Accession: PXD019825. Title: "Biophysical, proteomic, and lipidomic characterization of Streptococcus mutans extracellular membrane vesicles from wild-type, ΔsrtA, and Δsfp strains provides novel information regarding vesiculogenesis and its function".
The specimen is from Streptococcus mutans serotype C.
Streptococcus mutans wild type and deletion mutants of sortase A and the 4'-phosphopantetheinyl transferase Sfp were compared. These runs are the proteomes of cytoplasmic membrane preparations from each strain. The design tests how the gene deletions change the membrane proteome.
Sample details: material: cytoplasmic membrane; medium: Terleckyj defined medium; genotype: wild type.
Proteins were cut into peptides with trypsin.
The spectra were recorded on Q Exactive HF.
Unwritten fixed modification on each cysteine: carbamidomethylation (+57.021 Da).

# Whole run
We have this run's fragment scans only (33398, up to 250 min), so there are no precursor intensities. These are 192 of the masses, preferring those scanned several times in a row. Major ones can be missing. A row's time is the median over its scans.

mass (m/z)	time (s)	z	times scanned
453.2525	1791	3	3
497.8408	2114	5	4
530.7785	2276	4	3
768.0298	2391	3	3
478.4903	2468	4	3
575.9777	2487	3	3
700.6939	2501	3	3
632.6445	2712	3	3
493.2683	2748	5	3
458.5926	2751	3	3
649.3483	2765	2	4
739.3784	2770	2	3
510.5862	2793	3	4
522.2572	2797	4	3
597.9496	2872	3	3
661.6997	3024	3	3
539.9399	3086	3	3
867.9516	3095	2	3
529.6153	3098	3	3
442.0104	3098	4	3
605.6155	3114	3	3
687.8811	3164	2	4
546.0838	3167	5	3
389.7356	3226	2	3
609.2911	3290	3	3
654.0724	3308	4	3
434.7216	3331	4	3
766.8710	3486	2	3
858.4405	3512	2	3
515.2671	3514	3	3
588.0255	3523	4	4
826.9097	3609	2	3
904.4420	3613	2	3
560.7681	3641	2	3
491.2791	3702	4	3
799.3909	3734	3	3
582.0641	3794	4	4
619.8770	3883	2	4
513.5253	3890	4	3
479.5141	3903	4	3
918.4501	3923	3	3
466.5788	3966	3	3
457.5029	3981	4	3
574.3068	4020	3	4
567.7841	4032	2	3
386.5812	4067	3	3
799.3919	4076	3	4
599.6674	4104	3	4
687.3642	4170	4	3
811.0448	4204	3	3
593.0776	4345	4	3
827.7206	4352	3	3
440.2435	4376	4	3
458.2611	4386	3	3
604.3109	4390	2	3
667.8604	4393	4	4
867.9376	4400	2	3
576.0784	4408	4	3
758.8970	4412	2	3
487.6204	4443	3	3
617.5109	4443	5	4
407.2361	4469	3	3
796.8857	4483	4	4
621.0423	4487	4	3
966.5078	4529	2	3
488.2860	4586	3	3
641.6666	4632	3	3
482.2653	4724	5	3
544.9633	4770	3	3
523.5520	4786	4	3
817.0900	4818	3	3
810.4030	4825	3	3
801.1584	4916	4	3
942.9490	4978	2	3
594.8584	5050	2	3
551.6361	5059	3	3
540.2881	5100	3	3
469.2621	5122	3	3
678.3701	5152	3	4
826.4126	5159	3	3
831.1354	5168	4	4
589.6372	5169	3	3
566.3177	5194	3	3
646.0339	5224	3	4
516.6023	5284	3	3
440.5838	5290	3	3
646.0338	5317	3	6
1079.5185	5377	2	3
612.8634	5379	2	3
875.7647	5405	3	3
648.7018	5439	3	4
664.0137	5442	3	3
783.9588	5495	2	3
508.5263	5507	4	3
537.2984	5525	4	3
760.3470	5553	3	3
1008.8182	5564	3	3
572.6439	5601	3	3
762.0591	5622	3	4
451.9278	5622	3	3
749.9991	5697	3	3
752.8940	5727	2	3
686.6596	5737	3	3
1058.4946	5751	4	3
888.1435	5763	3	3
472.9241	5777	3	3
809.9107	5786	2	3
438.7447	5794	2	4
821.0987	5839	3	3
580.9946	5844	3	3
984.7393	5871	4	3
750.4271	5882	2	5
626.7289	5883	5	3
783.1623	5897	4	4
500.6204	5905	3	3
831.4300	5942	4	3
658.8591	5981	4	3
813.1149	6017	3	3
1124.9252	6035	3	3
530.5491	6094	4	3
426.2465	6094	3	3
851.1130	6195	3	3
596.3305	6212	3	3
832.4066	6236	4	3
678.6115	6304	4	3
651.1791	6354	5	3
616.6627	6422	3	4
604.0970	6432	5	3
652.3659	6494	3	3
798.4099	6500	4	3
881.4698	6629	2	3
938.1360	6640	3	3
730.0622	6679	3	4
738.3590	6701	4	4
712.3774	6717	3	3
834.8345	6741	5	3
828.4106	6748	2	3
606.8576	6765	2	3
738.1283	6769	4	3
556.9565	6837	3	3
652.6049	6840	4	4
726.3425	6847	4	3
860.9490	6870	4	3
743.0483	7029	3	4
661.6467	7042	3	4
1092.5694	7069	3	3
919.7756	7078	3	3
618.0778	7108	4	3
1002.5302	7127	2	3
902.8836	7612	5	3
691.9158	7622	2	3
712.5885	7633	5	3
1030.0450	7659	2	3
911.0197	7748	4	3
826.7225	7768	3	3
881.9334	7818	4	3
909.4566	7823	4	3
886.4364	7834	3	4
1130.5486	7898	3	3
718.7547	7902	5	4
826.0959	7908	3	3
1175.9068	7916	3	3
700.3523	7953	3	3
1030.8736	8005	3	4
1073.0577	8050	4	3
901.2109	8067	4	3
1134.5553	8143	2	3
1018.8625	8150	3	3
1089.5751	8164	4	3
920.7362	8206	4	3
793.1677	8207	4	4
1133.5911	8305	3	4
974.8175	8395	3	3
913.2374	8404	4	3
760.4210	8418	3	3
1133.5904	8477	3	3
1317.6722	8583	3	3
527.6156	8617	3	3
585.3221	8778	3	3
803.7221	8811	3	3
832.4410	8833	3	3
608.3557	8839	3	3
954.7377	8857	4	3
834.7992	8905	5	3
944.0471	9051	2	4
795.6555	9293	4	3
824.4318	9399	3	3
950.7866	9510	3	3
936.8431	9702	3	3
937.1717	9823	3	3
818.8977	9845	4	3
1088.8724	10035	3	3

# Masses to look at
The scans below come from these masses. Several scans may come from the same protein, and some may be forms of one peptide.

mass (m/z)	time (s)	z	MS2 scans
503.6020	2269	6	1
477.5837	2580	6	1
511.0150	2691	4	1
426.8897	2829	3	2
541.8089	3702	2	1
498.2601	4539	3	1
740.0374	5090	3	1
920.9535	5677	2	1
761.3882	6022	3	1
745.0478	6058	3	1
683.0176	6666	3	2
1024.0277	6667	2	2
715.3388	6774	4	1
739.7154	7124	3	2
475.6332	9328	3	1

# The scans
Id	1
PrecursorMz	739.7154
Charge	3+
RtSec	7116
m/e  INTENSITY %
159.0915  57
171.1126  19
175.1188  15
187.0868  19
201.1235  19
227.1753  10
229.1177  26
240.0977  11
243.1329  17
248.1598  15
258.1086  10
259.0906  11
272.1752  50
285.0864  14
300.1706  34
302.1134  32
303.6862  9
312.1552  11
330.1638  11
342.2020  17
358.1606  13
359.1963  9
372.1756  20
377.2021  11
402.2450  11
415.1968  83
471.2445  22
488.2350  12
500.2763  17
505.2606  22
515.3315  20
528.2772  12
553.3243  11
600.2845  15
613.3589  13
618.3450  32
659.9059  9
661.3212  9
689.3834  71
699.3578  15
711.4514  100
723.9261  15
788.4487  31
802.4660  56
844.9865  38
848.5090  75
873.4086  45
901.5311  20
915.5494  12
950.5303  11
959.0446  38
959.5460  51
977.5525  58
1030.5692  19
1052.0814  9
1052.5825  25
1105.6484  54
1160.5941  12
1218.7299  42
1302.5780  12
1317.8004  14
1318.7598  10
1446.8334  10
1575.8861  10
Labelled peaks:
248.1598: y2 +TK
377.2021: y3 +E
505.2606: y4 +Q
618.3450: y5 +I
689.3834: y6 +A
802.4660: y7 +L
915.5494: y8 +I
1030.5692: y9 +D
171.1126: b2 +AV
613.3589: b6
1302.5780: b12
359.1963: y3-H2O
488.2350: y4-NH3
312.1552: int(LDT-H2O)
330.1638: int(LDT)
342.2020: int(DIL)
Suggested sequence: AVLDTLMEQDADILAIQETK
Estimated confidence: confident
Source protein: Exodeoxyribonuclease (smnA, Q9AIV4)
Looks chimeric with: IWDILEEVIKEHPVLLNR, 3+, precursor 739.42. Ions: y1 175.1188, b2 300.1706, y3 402.2450, b3 415.1968, y4 515.3315, b4 528.2772, y6 711.4514, y7 848.5090, y8 977.5525, y9 1105.6484, y10 1218.7299, y11 1317.8004, y12 1446.8334, y13 1575.8861

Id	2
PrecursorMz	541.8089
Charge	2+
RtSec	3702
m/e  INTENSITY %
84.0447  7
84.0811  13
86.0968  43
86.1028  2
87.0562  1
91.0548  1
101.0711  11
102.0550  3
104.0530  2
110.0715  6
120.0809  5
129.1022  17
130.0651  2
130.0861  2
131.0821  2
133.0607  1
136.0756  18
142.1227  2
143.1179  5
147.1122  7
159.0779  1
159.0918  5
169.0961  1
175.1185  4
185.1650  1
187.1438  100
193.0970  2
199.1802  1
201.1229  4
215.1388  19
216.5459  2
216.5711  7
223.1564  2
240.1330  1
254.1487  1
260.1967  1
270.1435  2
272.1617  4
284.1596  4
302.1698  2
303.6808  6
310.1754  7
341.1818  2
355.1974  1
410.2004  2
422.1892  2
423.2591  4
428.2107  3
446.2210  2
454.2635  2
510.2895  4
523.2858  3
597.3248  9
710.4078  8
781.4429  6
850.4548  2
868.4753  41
Labelled peaks:
147.1122: y1 +K
310.1754: y2 +Y
423.2591: y3 +L
510.2895: y4 +S
597.3248: y5 +S
710.4078: y6 +L
781.4429: y7 +A
868.4753: y8 +S
215.1388: b2 +TL
302.1698: b3 +S
129.1022: y1-H2O
130.0861: y1-NH3
284.1596: b3-H2O
355.1974: b4-H2O
187.1438: a2
131.0821: int(SA-CO)
159.0779: int(SA)
201.1229: int(LS)
254.1487: int(LSA-H2O)
272.1617: int(LSA)
84.0811: K-NH3 immonium
86.0968: L/I immonium
136.0756: Y immonium
Suggested sequence: TLSALSSLYK
Estimated confidence: confident
Source protein: Tyrosine recombinase XerS (xerS, O69155)

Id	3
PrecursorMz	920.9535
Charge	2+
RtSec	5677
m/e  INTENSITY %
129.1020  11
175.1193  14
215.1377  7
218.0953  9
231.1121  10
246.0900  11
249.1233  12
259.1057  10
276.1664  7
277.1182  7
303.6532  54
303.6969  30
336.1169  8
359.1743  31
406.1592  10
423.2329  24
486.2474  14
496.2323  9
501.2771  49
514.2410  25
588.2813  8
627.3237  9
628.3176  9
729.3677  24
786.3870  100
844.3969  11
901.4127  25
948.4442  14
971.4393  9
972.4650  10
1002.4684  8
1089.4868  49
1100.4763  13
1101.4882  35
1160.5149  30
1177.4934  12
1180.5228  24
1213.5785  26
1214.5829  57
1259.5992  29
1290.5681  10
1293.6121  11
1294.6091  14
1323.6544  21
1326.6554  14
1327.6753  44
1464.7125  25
Labelled peaks:
175.1193: y1 +R
423.2329: y3 +TF
786.3870: y6 +FTD
971.4393: y8 +QG
1213.5785: y10 +LE
1326.6554: y11 +L
514.2410: b5
627.3237: b6 +L
359.1743: b4-H2O
496.2323: b5-H2O
486.2474: a5
1214.5829: y10 M+1
Suggested sequence: AGFTHLLEQGFTDTFR isolated at M+1
Estimated confidence: likely
Source protein: Exodeoxyribonuclease (smnA, Q9AIV4), if the peptide is right

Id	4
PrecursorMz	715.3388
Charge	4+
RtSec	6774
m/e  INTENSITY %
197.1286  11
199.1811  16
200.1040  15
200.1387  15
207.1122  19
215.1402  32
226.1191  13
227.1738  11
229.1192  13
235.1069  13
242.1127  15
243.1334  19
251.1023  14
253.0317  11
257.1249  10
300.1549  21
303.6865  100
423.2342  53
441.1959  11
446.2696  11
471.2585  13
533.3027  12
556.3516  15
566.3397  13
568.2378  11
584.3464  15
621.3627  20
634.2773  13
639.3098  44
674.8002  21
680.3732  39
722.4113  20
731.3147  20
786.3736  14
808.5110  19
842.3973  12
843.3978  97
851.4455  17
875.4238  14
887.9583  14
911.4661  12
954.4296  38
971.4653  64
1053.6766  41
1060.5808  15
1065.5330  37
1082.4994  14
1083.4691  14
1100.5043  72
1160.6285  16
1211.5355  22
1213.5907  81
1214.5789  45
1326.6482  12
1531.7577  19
Labelled peaks:
423.2342: y3 +TFR
639.3098: y5 +TD
786.3736: y6 +F
843.3978: y7 +G
971.4653: y8 +Q
1100.5043: y9 +E
1213.5907: y10 +L
1326.6482: y11 +L
242.1127: b3 +SPG
954.4296: y8-NH3
1082.4994: y9-H2O
1083.4691: y9-NH3
911.4661: y16-H2O 2+
Suggested sequence: SPGFTDEERAGFTHLLEQGFTDTFR
Estimated confidence: probable
Source protein: Exodeoxyribonuclease (smnA, Q9AIV4)
Looks chimeric with: DYLNQADFIDVETPYLTK, 3+, precursor 715.69. Ions: y5 621.3627, b5 634.2773, y6 722.4113, y7 851.4455

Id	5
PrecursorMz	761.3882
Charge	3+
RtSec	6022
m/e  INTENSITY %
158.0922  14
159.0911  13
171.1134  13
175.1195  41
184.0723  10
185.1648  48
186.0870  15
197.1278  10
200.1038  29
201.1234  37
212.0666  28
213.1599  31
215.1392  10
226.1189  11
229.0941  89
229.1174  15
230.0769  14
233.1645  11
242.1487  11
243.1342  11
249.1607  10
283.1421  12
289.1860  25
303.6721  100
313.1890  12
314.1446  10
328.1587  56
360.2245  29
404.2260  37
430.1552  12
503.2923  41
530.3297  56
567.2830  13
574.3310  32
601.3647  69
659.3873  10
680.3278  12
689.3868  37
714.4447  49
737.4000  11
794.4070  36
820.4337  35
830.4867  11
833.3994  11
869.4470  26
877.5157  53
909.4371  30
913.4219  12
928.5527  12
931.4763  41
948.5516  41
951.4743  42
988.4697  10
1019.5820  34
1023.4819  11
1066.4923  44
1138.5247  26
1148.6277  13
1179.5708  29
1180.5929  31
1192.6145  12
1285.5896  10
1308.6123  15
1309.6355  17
Labelled peaks: none
Suggested sequence: not identified

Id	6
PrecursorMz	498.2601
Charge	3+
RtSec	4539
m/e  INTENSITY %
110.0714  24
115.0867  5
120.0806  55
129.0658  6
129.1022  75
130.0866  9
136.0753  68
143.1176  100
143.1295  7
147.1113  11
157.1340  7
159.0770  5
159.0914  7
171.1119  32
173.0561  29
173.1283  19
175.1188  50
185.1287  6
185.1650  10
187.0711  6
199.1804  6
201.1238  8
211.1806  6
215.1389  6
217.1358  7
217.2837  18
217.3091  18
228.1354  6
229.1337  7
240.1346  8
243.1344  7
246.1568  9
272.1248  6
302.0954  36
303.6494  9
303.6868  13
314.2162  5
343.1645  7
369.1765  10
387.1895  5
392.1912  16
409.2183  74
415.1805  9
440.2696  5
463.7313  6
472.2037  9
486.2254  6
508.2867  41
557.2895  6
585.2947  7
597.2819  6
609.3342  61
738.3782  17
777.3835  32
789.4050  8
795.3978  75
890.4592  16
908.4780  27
Labelled peaks:
175.1188: y1 +R
246.1568: y2 +A
409.2183: y3 +Y
508.2867: y4 +V
609.3342: y5 +T
738.3782: y6 +E
795.3978: y7 +G
908.4780: y8 +L
171.1119: b2 +AV
228.1354: b3 +G
343.1645: b4 +D
472.2037: b5 +E
585.2947: b6 +I
392.1912: y3-NH3
777.3835: y7-H2O
143.1176: a2
557.2895: a6
159.0770: int(GE-CO)
173.0561: int(GD)
173.1283: int(TV-CO)
187.0711: int(GE)
201.1238: int(TV)
215.1389: int(EI-CO)
243.1344: int(EI)
272.1248: int(VGD)
302.0954: int(GDE)
387.1895: int(GETV)
415.1805: int(GDEI)
136.0753: Y immonium
Suggested sequence: AVGDEILGETVYAR
Estimated confidence: confident
Source protein: CoA-binding protein (IGS65_006360, A0AAX1K0T3)

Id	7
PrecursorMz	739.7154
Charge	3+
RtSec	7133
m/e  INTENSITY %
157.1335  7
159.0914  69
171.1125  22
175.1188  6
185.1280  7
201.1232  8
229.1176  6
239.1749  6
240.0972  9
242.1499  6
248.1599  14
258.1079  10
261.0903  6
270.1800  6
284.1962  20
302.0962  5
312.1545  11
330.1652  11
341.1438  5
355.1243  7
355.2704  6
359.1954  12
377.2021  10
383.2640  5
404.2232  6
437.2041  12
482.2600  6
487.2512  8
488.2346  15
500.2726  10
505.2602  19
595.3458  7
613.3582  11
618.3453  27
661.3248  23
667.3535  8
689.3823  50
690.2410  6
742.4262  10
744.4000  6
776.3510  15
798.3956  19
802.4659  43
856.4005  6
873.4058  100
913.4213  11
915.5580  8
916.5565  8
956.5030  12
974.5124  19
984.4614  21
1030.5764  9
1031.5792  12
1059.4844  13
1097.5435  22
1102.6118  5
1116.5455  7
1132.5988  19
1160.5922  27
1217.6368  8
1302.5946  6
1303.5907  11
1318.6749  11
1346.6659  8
The same precursor as scan 1 and at about the same time. Shared peaks include that scan's y2, y3, y4, y5, y6, y7, y8 and y9.
Labelled peaks:
248.1599: y2 +TK
377.2021: y3 +E
505.2602: y4 +Q
618.3453: y5 +I
689.3823: y6 +A
802.4659: y7 +L
915.5580: y8 +I
1030.5764: y9 +D
171.1125: b2 +AV
284.1962: b3 +L
500.2726: b5 +DT
613.3582: b6 +L
744.4000: b7 +M
1302.5946: b12
359.1954: y3-H2O
487.2512: y4-H2O
488.2346: y4-NH3
482.2600: b5-H2O
595.3458: b6-H2O
984.4614: b9-NH3
302.0962: int(DAD)
312.1545: int(LDT-H2O)
330.1652: int(LDT)
916.5565: y8 M+1
1031.5792: y9 M+1
Suggested sequence: AVLDTLMEQDADILAIQETK
Estimated confidence: confident
Source protein: Exodeoxyribonuclease (smnA, Q9AIV4)
Looks chimeric with: IGLVIADMPTFFR, 2+, precursor 740.40. Ions: y1 175.1188, b4 383.2640, y5 667.3535, y6 798.3956, y7 913.4213, y9 1097.5435

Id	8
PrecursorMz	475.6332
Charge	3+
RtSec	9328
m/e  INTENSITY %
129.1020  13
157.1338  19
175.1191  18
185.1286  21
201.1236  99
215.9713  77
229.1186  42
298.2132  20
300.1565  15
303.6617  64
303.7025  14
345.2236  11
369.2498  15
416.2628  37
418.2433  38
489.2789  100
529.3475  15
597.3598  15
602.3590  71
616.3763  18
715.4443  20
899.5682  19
Labelled peaks:
175.1191: y1 +R
418.2433: y4 +SGV
489.2789: y5 +A
602.3590: y6 +L
715.4443: y7 +L
899.5682: y9 +AL
229.1186: b2 +DL
300.1565: b3 +A
597.3598: b6 +IIA
201.1236: a2
157.1338: int(LA-CO)
185.1286: int(LA)
298.2132: int(LAI)
369.2498: int(AIIA)
Suggested sequence: DLAIIALLLASGVR
Estimated confidence: confident
Source protein: Tyrosine recombinase XerS (xerS, O69155)

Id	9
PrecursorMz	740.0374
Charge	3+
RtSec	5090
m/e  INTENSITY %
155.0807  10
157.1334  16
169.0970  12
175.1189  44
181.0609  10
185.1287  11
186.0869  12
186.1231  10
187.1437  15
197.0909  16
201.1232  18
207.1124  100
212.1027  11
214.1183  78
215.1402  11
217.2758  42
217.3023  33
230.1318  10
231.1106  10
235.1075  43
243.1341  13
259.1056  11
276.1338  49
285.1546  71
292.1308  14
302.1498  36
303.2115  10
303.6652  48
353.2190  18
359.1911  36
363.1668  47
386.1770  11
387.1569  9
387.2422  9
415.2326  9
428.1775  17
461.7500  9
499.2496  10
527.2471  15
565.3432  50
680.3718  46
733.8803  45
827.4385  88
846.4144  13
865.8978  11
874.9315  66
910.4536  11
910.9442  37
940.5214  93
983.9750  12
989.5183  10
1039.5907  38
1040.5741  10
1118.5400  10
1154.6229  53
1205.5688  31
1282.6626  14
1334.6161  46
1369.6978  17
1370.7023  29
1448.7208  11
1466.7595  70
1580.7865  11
Labelled peaks:
175.1189: y1 +R
303.2115: y2 +K
565.3432: y4 +YV
680.3718: y5 +D
827.4385: y6 +F
940.5214: y7 +I
1039.5907: y8 +V
1154.6229: y9 +D
1282.6626: y10 +Q
1369.6978: y11 +S
1466.7595: y12 +P
733.8803: y12 2+
1580.7865: y13 +N
235.1075: b2 +AY
363.1668: b3 +Q
846.4144: y14-NH3 2+
983.9750: y16-NH3 2+
207.1124: a2
212.1027: int(NP)
276.1338: int(QF)
292.1308: int(YQ)
428.1775: int(PSQD)
527.2471: int(PSQDV)
Suggested sequence: AYQFQNPSQDVIFDYVKR
Estimated confidence: confident
Source protein: CoA-binding protein (IGS65_006360, A0AAX1K0T3)

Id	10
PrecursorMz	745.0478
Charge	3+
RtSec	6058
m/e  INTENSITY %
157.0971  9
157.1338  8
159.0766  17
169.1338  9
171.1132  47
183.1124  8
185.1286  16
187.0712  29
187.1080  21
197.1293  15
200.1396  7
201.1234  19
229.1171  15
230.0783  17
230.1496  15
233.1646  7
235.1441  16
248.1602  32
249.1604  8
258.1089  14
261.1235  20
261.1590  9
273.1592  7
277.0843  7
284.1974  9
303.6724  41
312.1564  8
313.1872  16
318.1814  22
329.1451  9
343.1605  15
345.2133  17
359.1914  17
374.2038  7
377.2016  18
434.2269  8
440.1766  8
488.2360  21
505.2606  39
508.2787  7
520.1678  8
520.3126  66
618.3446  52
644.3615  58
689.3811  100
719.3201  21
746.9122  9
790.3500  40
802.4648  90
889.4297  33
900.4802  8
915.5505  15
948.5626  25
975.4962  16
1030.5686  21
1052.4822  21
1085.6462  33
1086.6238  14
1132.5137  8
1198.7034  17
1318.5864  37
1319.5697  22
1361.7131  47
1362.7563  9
Relative to scan 1, the neutral mass is about 16.00 Da heavier. The peaks in common include scan 1's y2, y3, y4, y5, y6, y7, y8 and y9. Shifted by that mass: that scan's b12 to 1318.5864.
Labelled peaks:
248.1602: y2 +TK
377.2016: y3 +E
505.2606: y4 +Q
618.3446: y5 +I
689.3811: y6 +A
802.4648: y7 +L
915.5505: y8 +I
1030.5686: y9 +D
171.1132: b2 +AV
284.1974: b3 +L
889.4297: b8
1132.5137: b10 +QD
1318.5864: b12 +AD
230.1496: y2-H2O
359.1914: y3-H2O
488.2360: y4-NH3
313.1872: int(AIQ)
520.1678: int(M(ox)EQD)
Suggested sequence: AVLDTLM(ox)EQDADILAIQETK
Estimated confidence: confident
Source protein: Exodeoxyribonuclease (smnA, Q9AIV4)

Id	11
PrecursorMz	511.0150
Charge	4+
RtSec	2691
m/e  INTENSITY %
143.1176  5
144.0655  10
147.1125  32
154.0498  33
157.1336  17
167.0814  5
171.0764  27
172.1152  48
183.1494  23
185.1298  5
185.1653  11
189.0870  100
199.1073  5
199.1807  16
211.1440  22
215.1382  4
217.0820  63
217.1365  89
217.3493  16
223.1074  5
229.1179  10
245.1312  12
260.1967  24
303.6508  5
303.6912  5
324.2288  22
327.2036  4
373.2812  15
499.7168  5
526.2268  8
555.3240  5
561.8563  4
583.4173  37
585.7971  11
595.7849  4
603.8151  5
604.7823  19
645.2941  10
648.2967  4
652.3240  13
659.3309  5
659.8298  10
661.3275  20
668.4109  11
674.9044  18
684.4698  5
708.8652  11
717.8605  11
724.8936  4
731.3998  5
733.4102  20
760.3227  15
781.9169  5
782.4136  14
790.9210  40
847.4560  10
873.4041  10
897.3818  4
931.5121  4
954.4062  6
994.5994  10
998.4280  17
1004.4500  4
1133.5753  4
Labelled peaks:
147.1125: y1 +K
260.1967: y2 +L
373.2812: y3 +L
583.4173: y5 +PI
684.4698: y6 +T
733.4102: y13 2+
790.9210: y14 2+ +D
847.4560: y15 2+ +I
217.0820: b2 +SE
724.8936: y13-NH3 2+
781.9169: y14-H2O 2+
782.4136: y14-NH3 2+
189.0870: a2
324.2288: int(PIL)
Suggested sequence: SEMIDSGTRQDHTPILLK
Estimated confidence: confident
Source protein: Exodeoxyribonuclease (smnA, Q9AIV4)

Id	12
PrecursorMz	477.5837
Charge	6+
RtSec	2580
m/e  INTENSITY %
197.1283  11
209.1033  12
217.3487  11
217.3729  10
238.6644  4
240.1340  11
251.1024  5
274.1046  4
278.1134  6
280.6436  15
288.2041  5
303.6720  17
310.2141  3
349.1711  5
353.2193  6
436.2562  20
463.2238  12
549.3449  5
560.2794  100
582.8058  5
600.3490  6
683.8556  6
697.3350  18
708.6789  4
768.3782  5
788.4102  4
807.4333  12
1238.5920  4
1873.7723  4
Labelled peaks:
463.2238: y4
560.2794: y5 +P
280.6436: y5 2+
697.3350: y6 +H
349.1711: y6 2+
768.3782: y7 +A
1238.5920: y11
683.8556: y12 2+ +K
240.1340: b2-NH3
436.2562: b4-NH3
549.3449: b5-NH3
197.1283: int(PV)
209.1033: int(AH)
274.1046: int(TGD)
278.1134: int(YN)
310.2141: int(PVL)
Suggested sequence: QKPVLATGDYNVAHKEIDLAHPSSNR
Estimated confidence: possible
Source protein: Exodeoxyribonuclease (smnA, Q9AIV4), if the peptide is right

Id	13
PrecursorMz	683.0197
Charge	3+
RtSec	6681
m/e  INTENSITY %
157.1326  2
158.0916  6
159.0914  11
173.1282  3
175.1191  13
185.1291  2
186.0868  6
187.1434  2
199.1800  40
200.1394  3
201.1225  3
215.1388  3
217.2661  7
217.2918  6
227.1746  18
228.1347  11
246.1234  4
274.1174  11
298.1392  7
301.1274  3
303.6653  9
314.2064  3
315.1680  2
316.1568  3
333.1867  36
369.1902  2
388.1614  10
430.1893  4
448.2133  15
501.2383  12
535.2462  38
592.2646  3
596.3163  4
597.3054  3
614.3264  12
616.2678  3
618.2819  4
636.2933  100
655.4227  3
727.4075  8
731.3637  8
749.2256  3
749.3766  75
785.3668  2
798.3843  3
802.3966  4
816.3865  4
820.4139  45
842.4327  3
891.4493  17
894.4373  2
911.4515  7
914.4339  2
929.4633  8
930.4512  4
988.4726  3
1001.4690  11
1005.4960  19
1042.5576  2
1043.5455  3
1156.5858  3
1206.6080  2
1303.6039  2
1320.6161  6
Labelled peaks:
175.1191: y1 +R
333.1867: y3 +SA
448.2133: y4 +D
535.2462: y5 +S
636.2933: y6 +T
749.3766: y7 +L
820.4139: y8 +A
891.4493: y9 +A
1005.4960: y10 +N
227.1746: b2 +LI
314.2064: b3 +S
614.3264: b5 +WN
727.4075: b6 +I
842.4327: b7 +D
929.4633: b8 +S
1042.5576: b9 +L
1156.5858: b10 +N
158.0916: y1-NH3
316.1568: y3-NH3
618.2819: y6-H2O
731.3637: y7-H2O
802.3966: y8-H2O
988.4726: y10-NH3
1303.6039: y13-NH3
596.3163: b5-H2O
597.3054: b5-NH3
911.4515: b8-H2O
199.1800: a2
157.1326: int(AL-CO)
173.1282: int(IS-CO)
185.1291: int(AL)
186.0868: int(NA)
187.1434: int(LT-CO)
200.1394: int(NI-CO)
201.1225: int(IS)
215.1388: int(LT)
228.1347: int(NI)
246.1234: int(SW-CO)
274.1174: int(SW)
301.1274: int(WN)
315.1680: int(SLN)
388.1614: int(SWN)
430.1893: int(NIDS)
159.0914: W immonium
Suggested sequence: LISWNIDSLNAALTSDSAR
Estimated confidence: confident
Source protein: Exodeoxyribonuclease (smnA, Q9AIV4)

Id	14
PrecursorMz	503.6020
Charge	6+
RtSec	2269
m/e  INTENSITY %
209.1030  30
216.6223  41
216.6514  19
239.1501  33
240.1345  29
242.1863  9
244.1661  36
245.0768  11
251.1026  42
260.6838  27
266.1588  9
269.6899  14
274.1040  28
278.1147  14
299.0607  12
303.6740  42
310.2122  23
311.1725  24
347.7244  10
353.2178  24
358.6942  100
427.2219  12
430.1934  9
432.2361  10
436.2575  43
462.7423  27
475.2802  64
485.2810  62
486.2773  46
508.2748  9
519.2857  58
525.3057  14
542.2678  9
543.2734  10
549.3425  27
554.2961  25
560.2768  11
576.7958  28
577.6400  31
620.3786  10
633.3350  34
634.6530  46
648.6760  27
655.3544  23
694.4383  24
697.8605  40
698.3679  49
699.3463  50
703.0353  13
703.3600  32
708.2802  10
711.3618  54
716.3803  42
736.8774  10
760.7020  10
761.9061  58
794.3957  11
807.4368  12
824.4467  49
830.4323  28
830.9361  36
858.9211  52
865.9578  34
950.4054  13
Labelled peaks:
716.3803: y6
358.6942: y6 2+
427.2219: y7 2+ +H
462.7423: y8 2+ +A
519.2857: y9 2+ +L
576.7958: y10 2+ +D
633.3350: y11 2+ +I
697.8605: y12 2+ +E
761.9061: y13 2+ +K
508.2748: y13 3+
830.4323: y14 2+ +H
865.9578: y15 2+ +A
577.6400: y15 3+
648.6760: y17 3+ +NV
703.0353: y18 3+ +Y
698.3679: b19 3+
699.3463: y6-NH3
239.1501: b2-H2O
240.1345: b2-NH3
436.2575: b4-NH3
549.3425: b5-NH3
620.3786: b6-NH3
209.1030: int(AH)
266.1588: int(HK)
274.1040: int(TGD)
278.1147: int(YN)
310.2122: int(PVL)
542.2678: int(PSSNR)
830.9361: y14 2+ M+1
Suggested sequence: QKPVLATGDYNVAHKEIDLAHPSSNRR
Estimated confidence: probable
Source protein: Exodeoxyribonuclease (smnA, Q9AIV4)

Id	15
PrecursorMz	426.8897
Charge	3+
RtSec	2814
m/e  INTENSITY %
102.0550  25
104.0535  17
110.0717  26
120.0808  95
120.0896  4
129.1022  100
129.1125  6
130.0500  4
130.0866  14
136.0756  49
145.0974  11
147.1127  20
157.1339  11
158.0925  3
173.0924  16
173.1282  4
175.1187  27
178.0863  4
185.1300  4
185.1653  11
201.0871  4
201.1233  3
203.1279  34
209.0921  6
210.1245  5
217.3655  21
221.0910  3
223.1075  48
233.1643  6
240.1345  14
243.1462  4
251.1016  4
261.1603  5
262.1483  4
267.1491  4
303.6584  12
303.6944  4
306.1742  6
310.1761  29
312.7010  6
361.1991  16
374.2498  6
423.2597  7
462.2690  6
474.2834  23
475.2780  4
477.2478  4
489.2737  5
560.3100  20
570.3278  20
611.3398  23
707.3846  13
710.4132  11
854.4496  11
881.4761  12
Labelled peaks:
147.1127: y1 +K
310.1761: y2 +Y
423.2597: y3 +L
570.3278: y4 +F
477.2478: b5
129.1022: y1-H2O
130.0866: y1-NH3
104.0535: M immonium
120.0808: F immonium
136.0756: Y immonium
Suggested sequence: KGYAGTMFLYK
Estimated confidence: confident
Source protein: Exodeoxyribonuclease (smnA, Q9AIV4)

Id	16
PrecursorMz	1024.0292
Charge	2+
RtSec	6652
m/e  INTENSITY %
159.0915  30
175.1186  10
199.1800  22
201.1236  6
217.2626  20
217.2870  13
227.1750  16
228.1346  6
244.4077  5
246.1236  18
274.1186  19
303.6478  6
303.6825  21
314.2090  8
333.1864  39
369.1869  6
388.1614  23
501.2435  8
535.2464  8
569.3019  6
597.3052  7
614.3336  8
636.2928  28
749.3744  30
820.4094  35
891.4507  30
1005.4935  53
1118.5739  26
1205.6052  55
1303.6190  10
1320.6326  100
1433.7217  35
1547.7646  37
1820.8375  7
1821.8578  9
The same neutral mass as scan 13, at another charge and at about the same time. Recurring here: scan 13's y1, y3, y5, y6, y7, y8, y9 and y10.
Labelled peaks:
175.1186: y1 +R
333.1864: y3 +SA
535.2464: y5 +SD
636.2928: y6 +T
749.3744: y7 +L
820.4094: y8 +A
891.4507: y9 +A
1005.4935: y10 +N
1118.5739: y11 +L
1205.6052: y12 +S
1320.6326: y13 +D
1433.7217: y14 +I
1547.7646: y15 +N
227.1750: b2 +LI
314.2090: b3 +S
614.3336: b5 +WN
1303.6190: y13-NH3
597.3052: b5-NH3
199.1800: a2
201.1236: int(IS)
228.1346: int(NI)
246.1236: int(SW-CO)
274.1186: int(SW)
388.1614: int(SWN)
501.2435: int(ISWN)
159.0915: W immonium
Suggested sequence: LISWNIDSLNAALTSDSAR
Estimated confidence: confident
Source protein: Exodeoxyribonuclease (smnA, Q9AIV4)

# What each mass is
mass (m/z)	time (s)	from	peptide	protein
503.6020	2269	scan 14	QKPVLATGDYNVAHKEIDLAHPSSNRR	smnA
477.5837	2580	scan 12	QKPVLATGDYNVAHKEIDLAHPSSNR (uncertain)	smnA, if the peptide is right
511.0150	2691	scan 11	SEMIDSGTRQDHTPILLK	smnA
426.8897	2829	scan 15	KGYAGTMFLYK	smnA
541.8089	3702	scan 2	TLSALSSLYK	xerS
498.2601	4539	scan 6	AVGDEILGETVYAR	CoA-binding protein (A0AAX1K0T3)
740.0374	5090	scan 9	AYQFQNPSQDVIFDYVKR	CoA-binding protein (A0AAX1K0T3)
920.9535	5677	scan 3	AGFTHLLEQGFTDTFR isolated at M+1 (uncertain)	smnA, if the peptide is right
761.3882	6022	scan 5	unlabelled	-
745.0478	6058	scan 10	AVLDTLM(ox)EQDADILAIQETK	smnA
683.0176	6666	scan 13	LISWNIDSLNAALTSDSAR	smnA
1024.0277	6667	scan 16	LISWNIDSLNAALTSDSAR	smnA
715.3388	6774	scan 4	SPGFTDEERAGFTHLLEQGFTDTFR	smnA
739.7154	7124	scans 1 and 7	AVLDTLMEQDADILAIQETK	smnA
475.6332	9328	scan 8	DLAIIALLLASGVR	xerS

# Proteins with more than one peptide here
- Scans 1, 4, 7, 10, 11, 13, 14, 15 and 16: 6 peptides of Exodeoxyribonuclease (smnA, Q9AIV4). These scans cover residues 3-21, 27-46, 80-90, 159-210 and 255-272 of its 275 residues. Scans 3 and 12 may belong here too.
- Scans 2 and 8: 2 peptides of Tyrosine recombinase XerS (xerS, O69155). These scans cover residues 109-118 and 197-210 of its 356 residues.
- Scans 6 and 9: 2 peptides of CoA-binding protein (IGS65_006360, A0AAX1K0T3). These scans cover residues 2-19 and 57-70 of its 142 residues.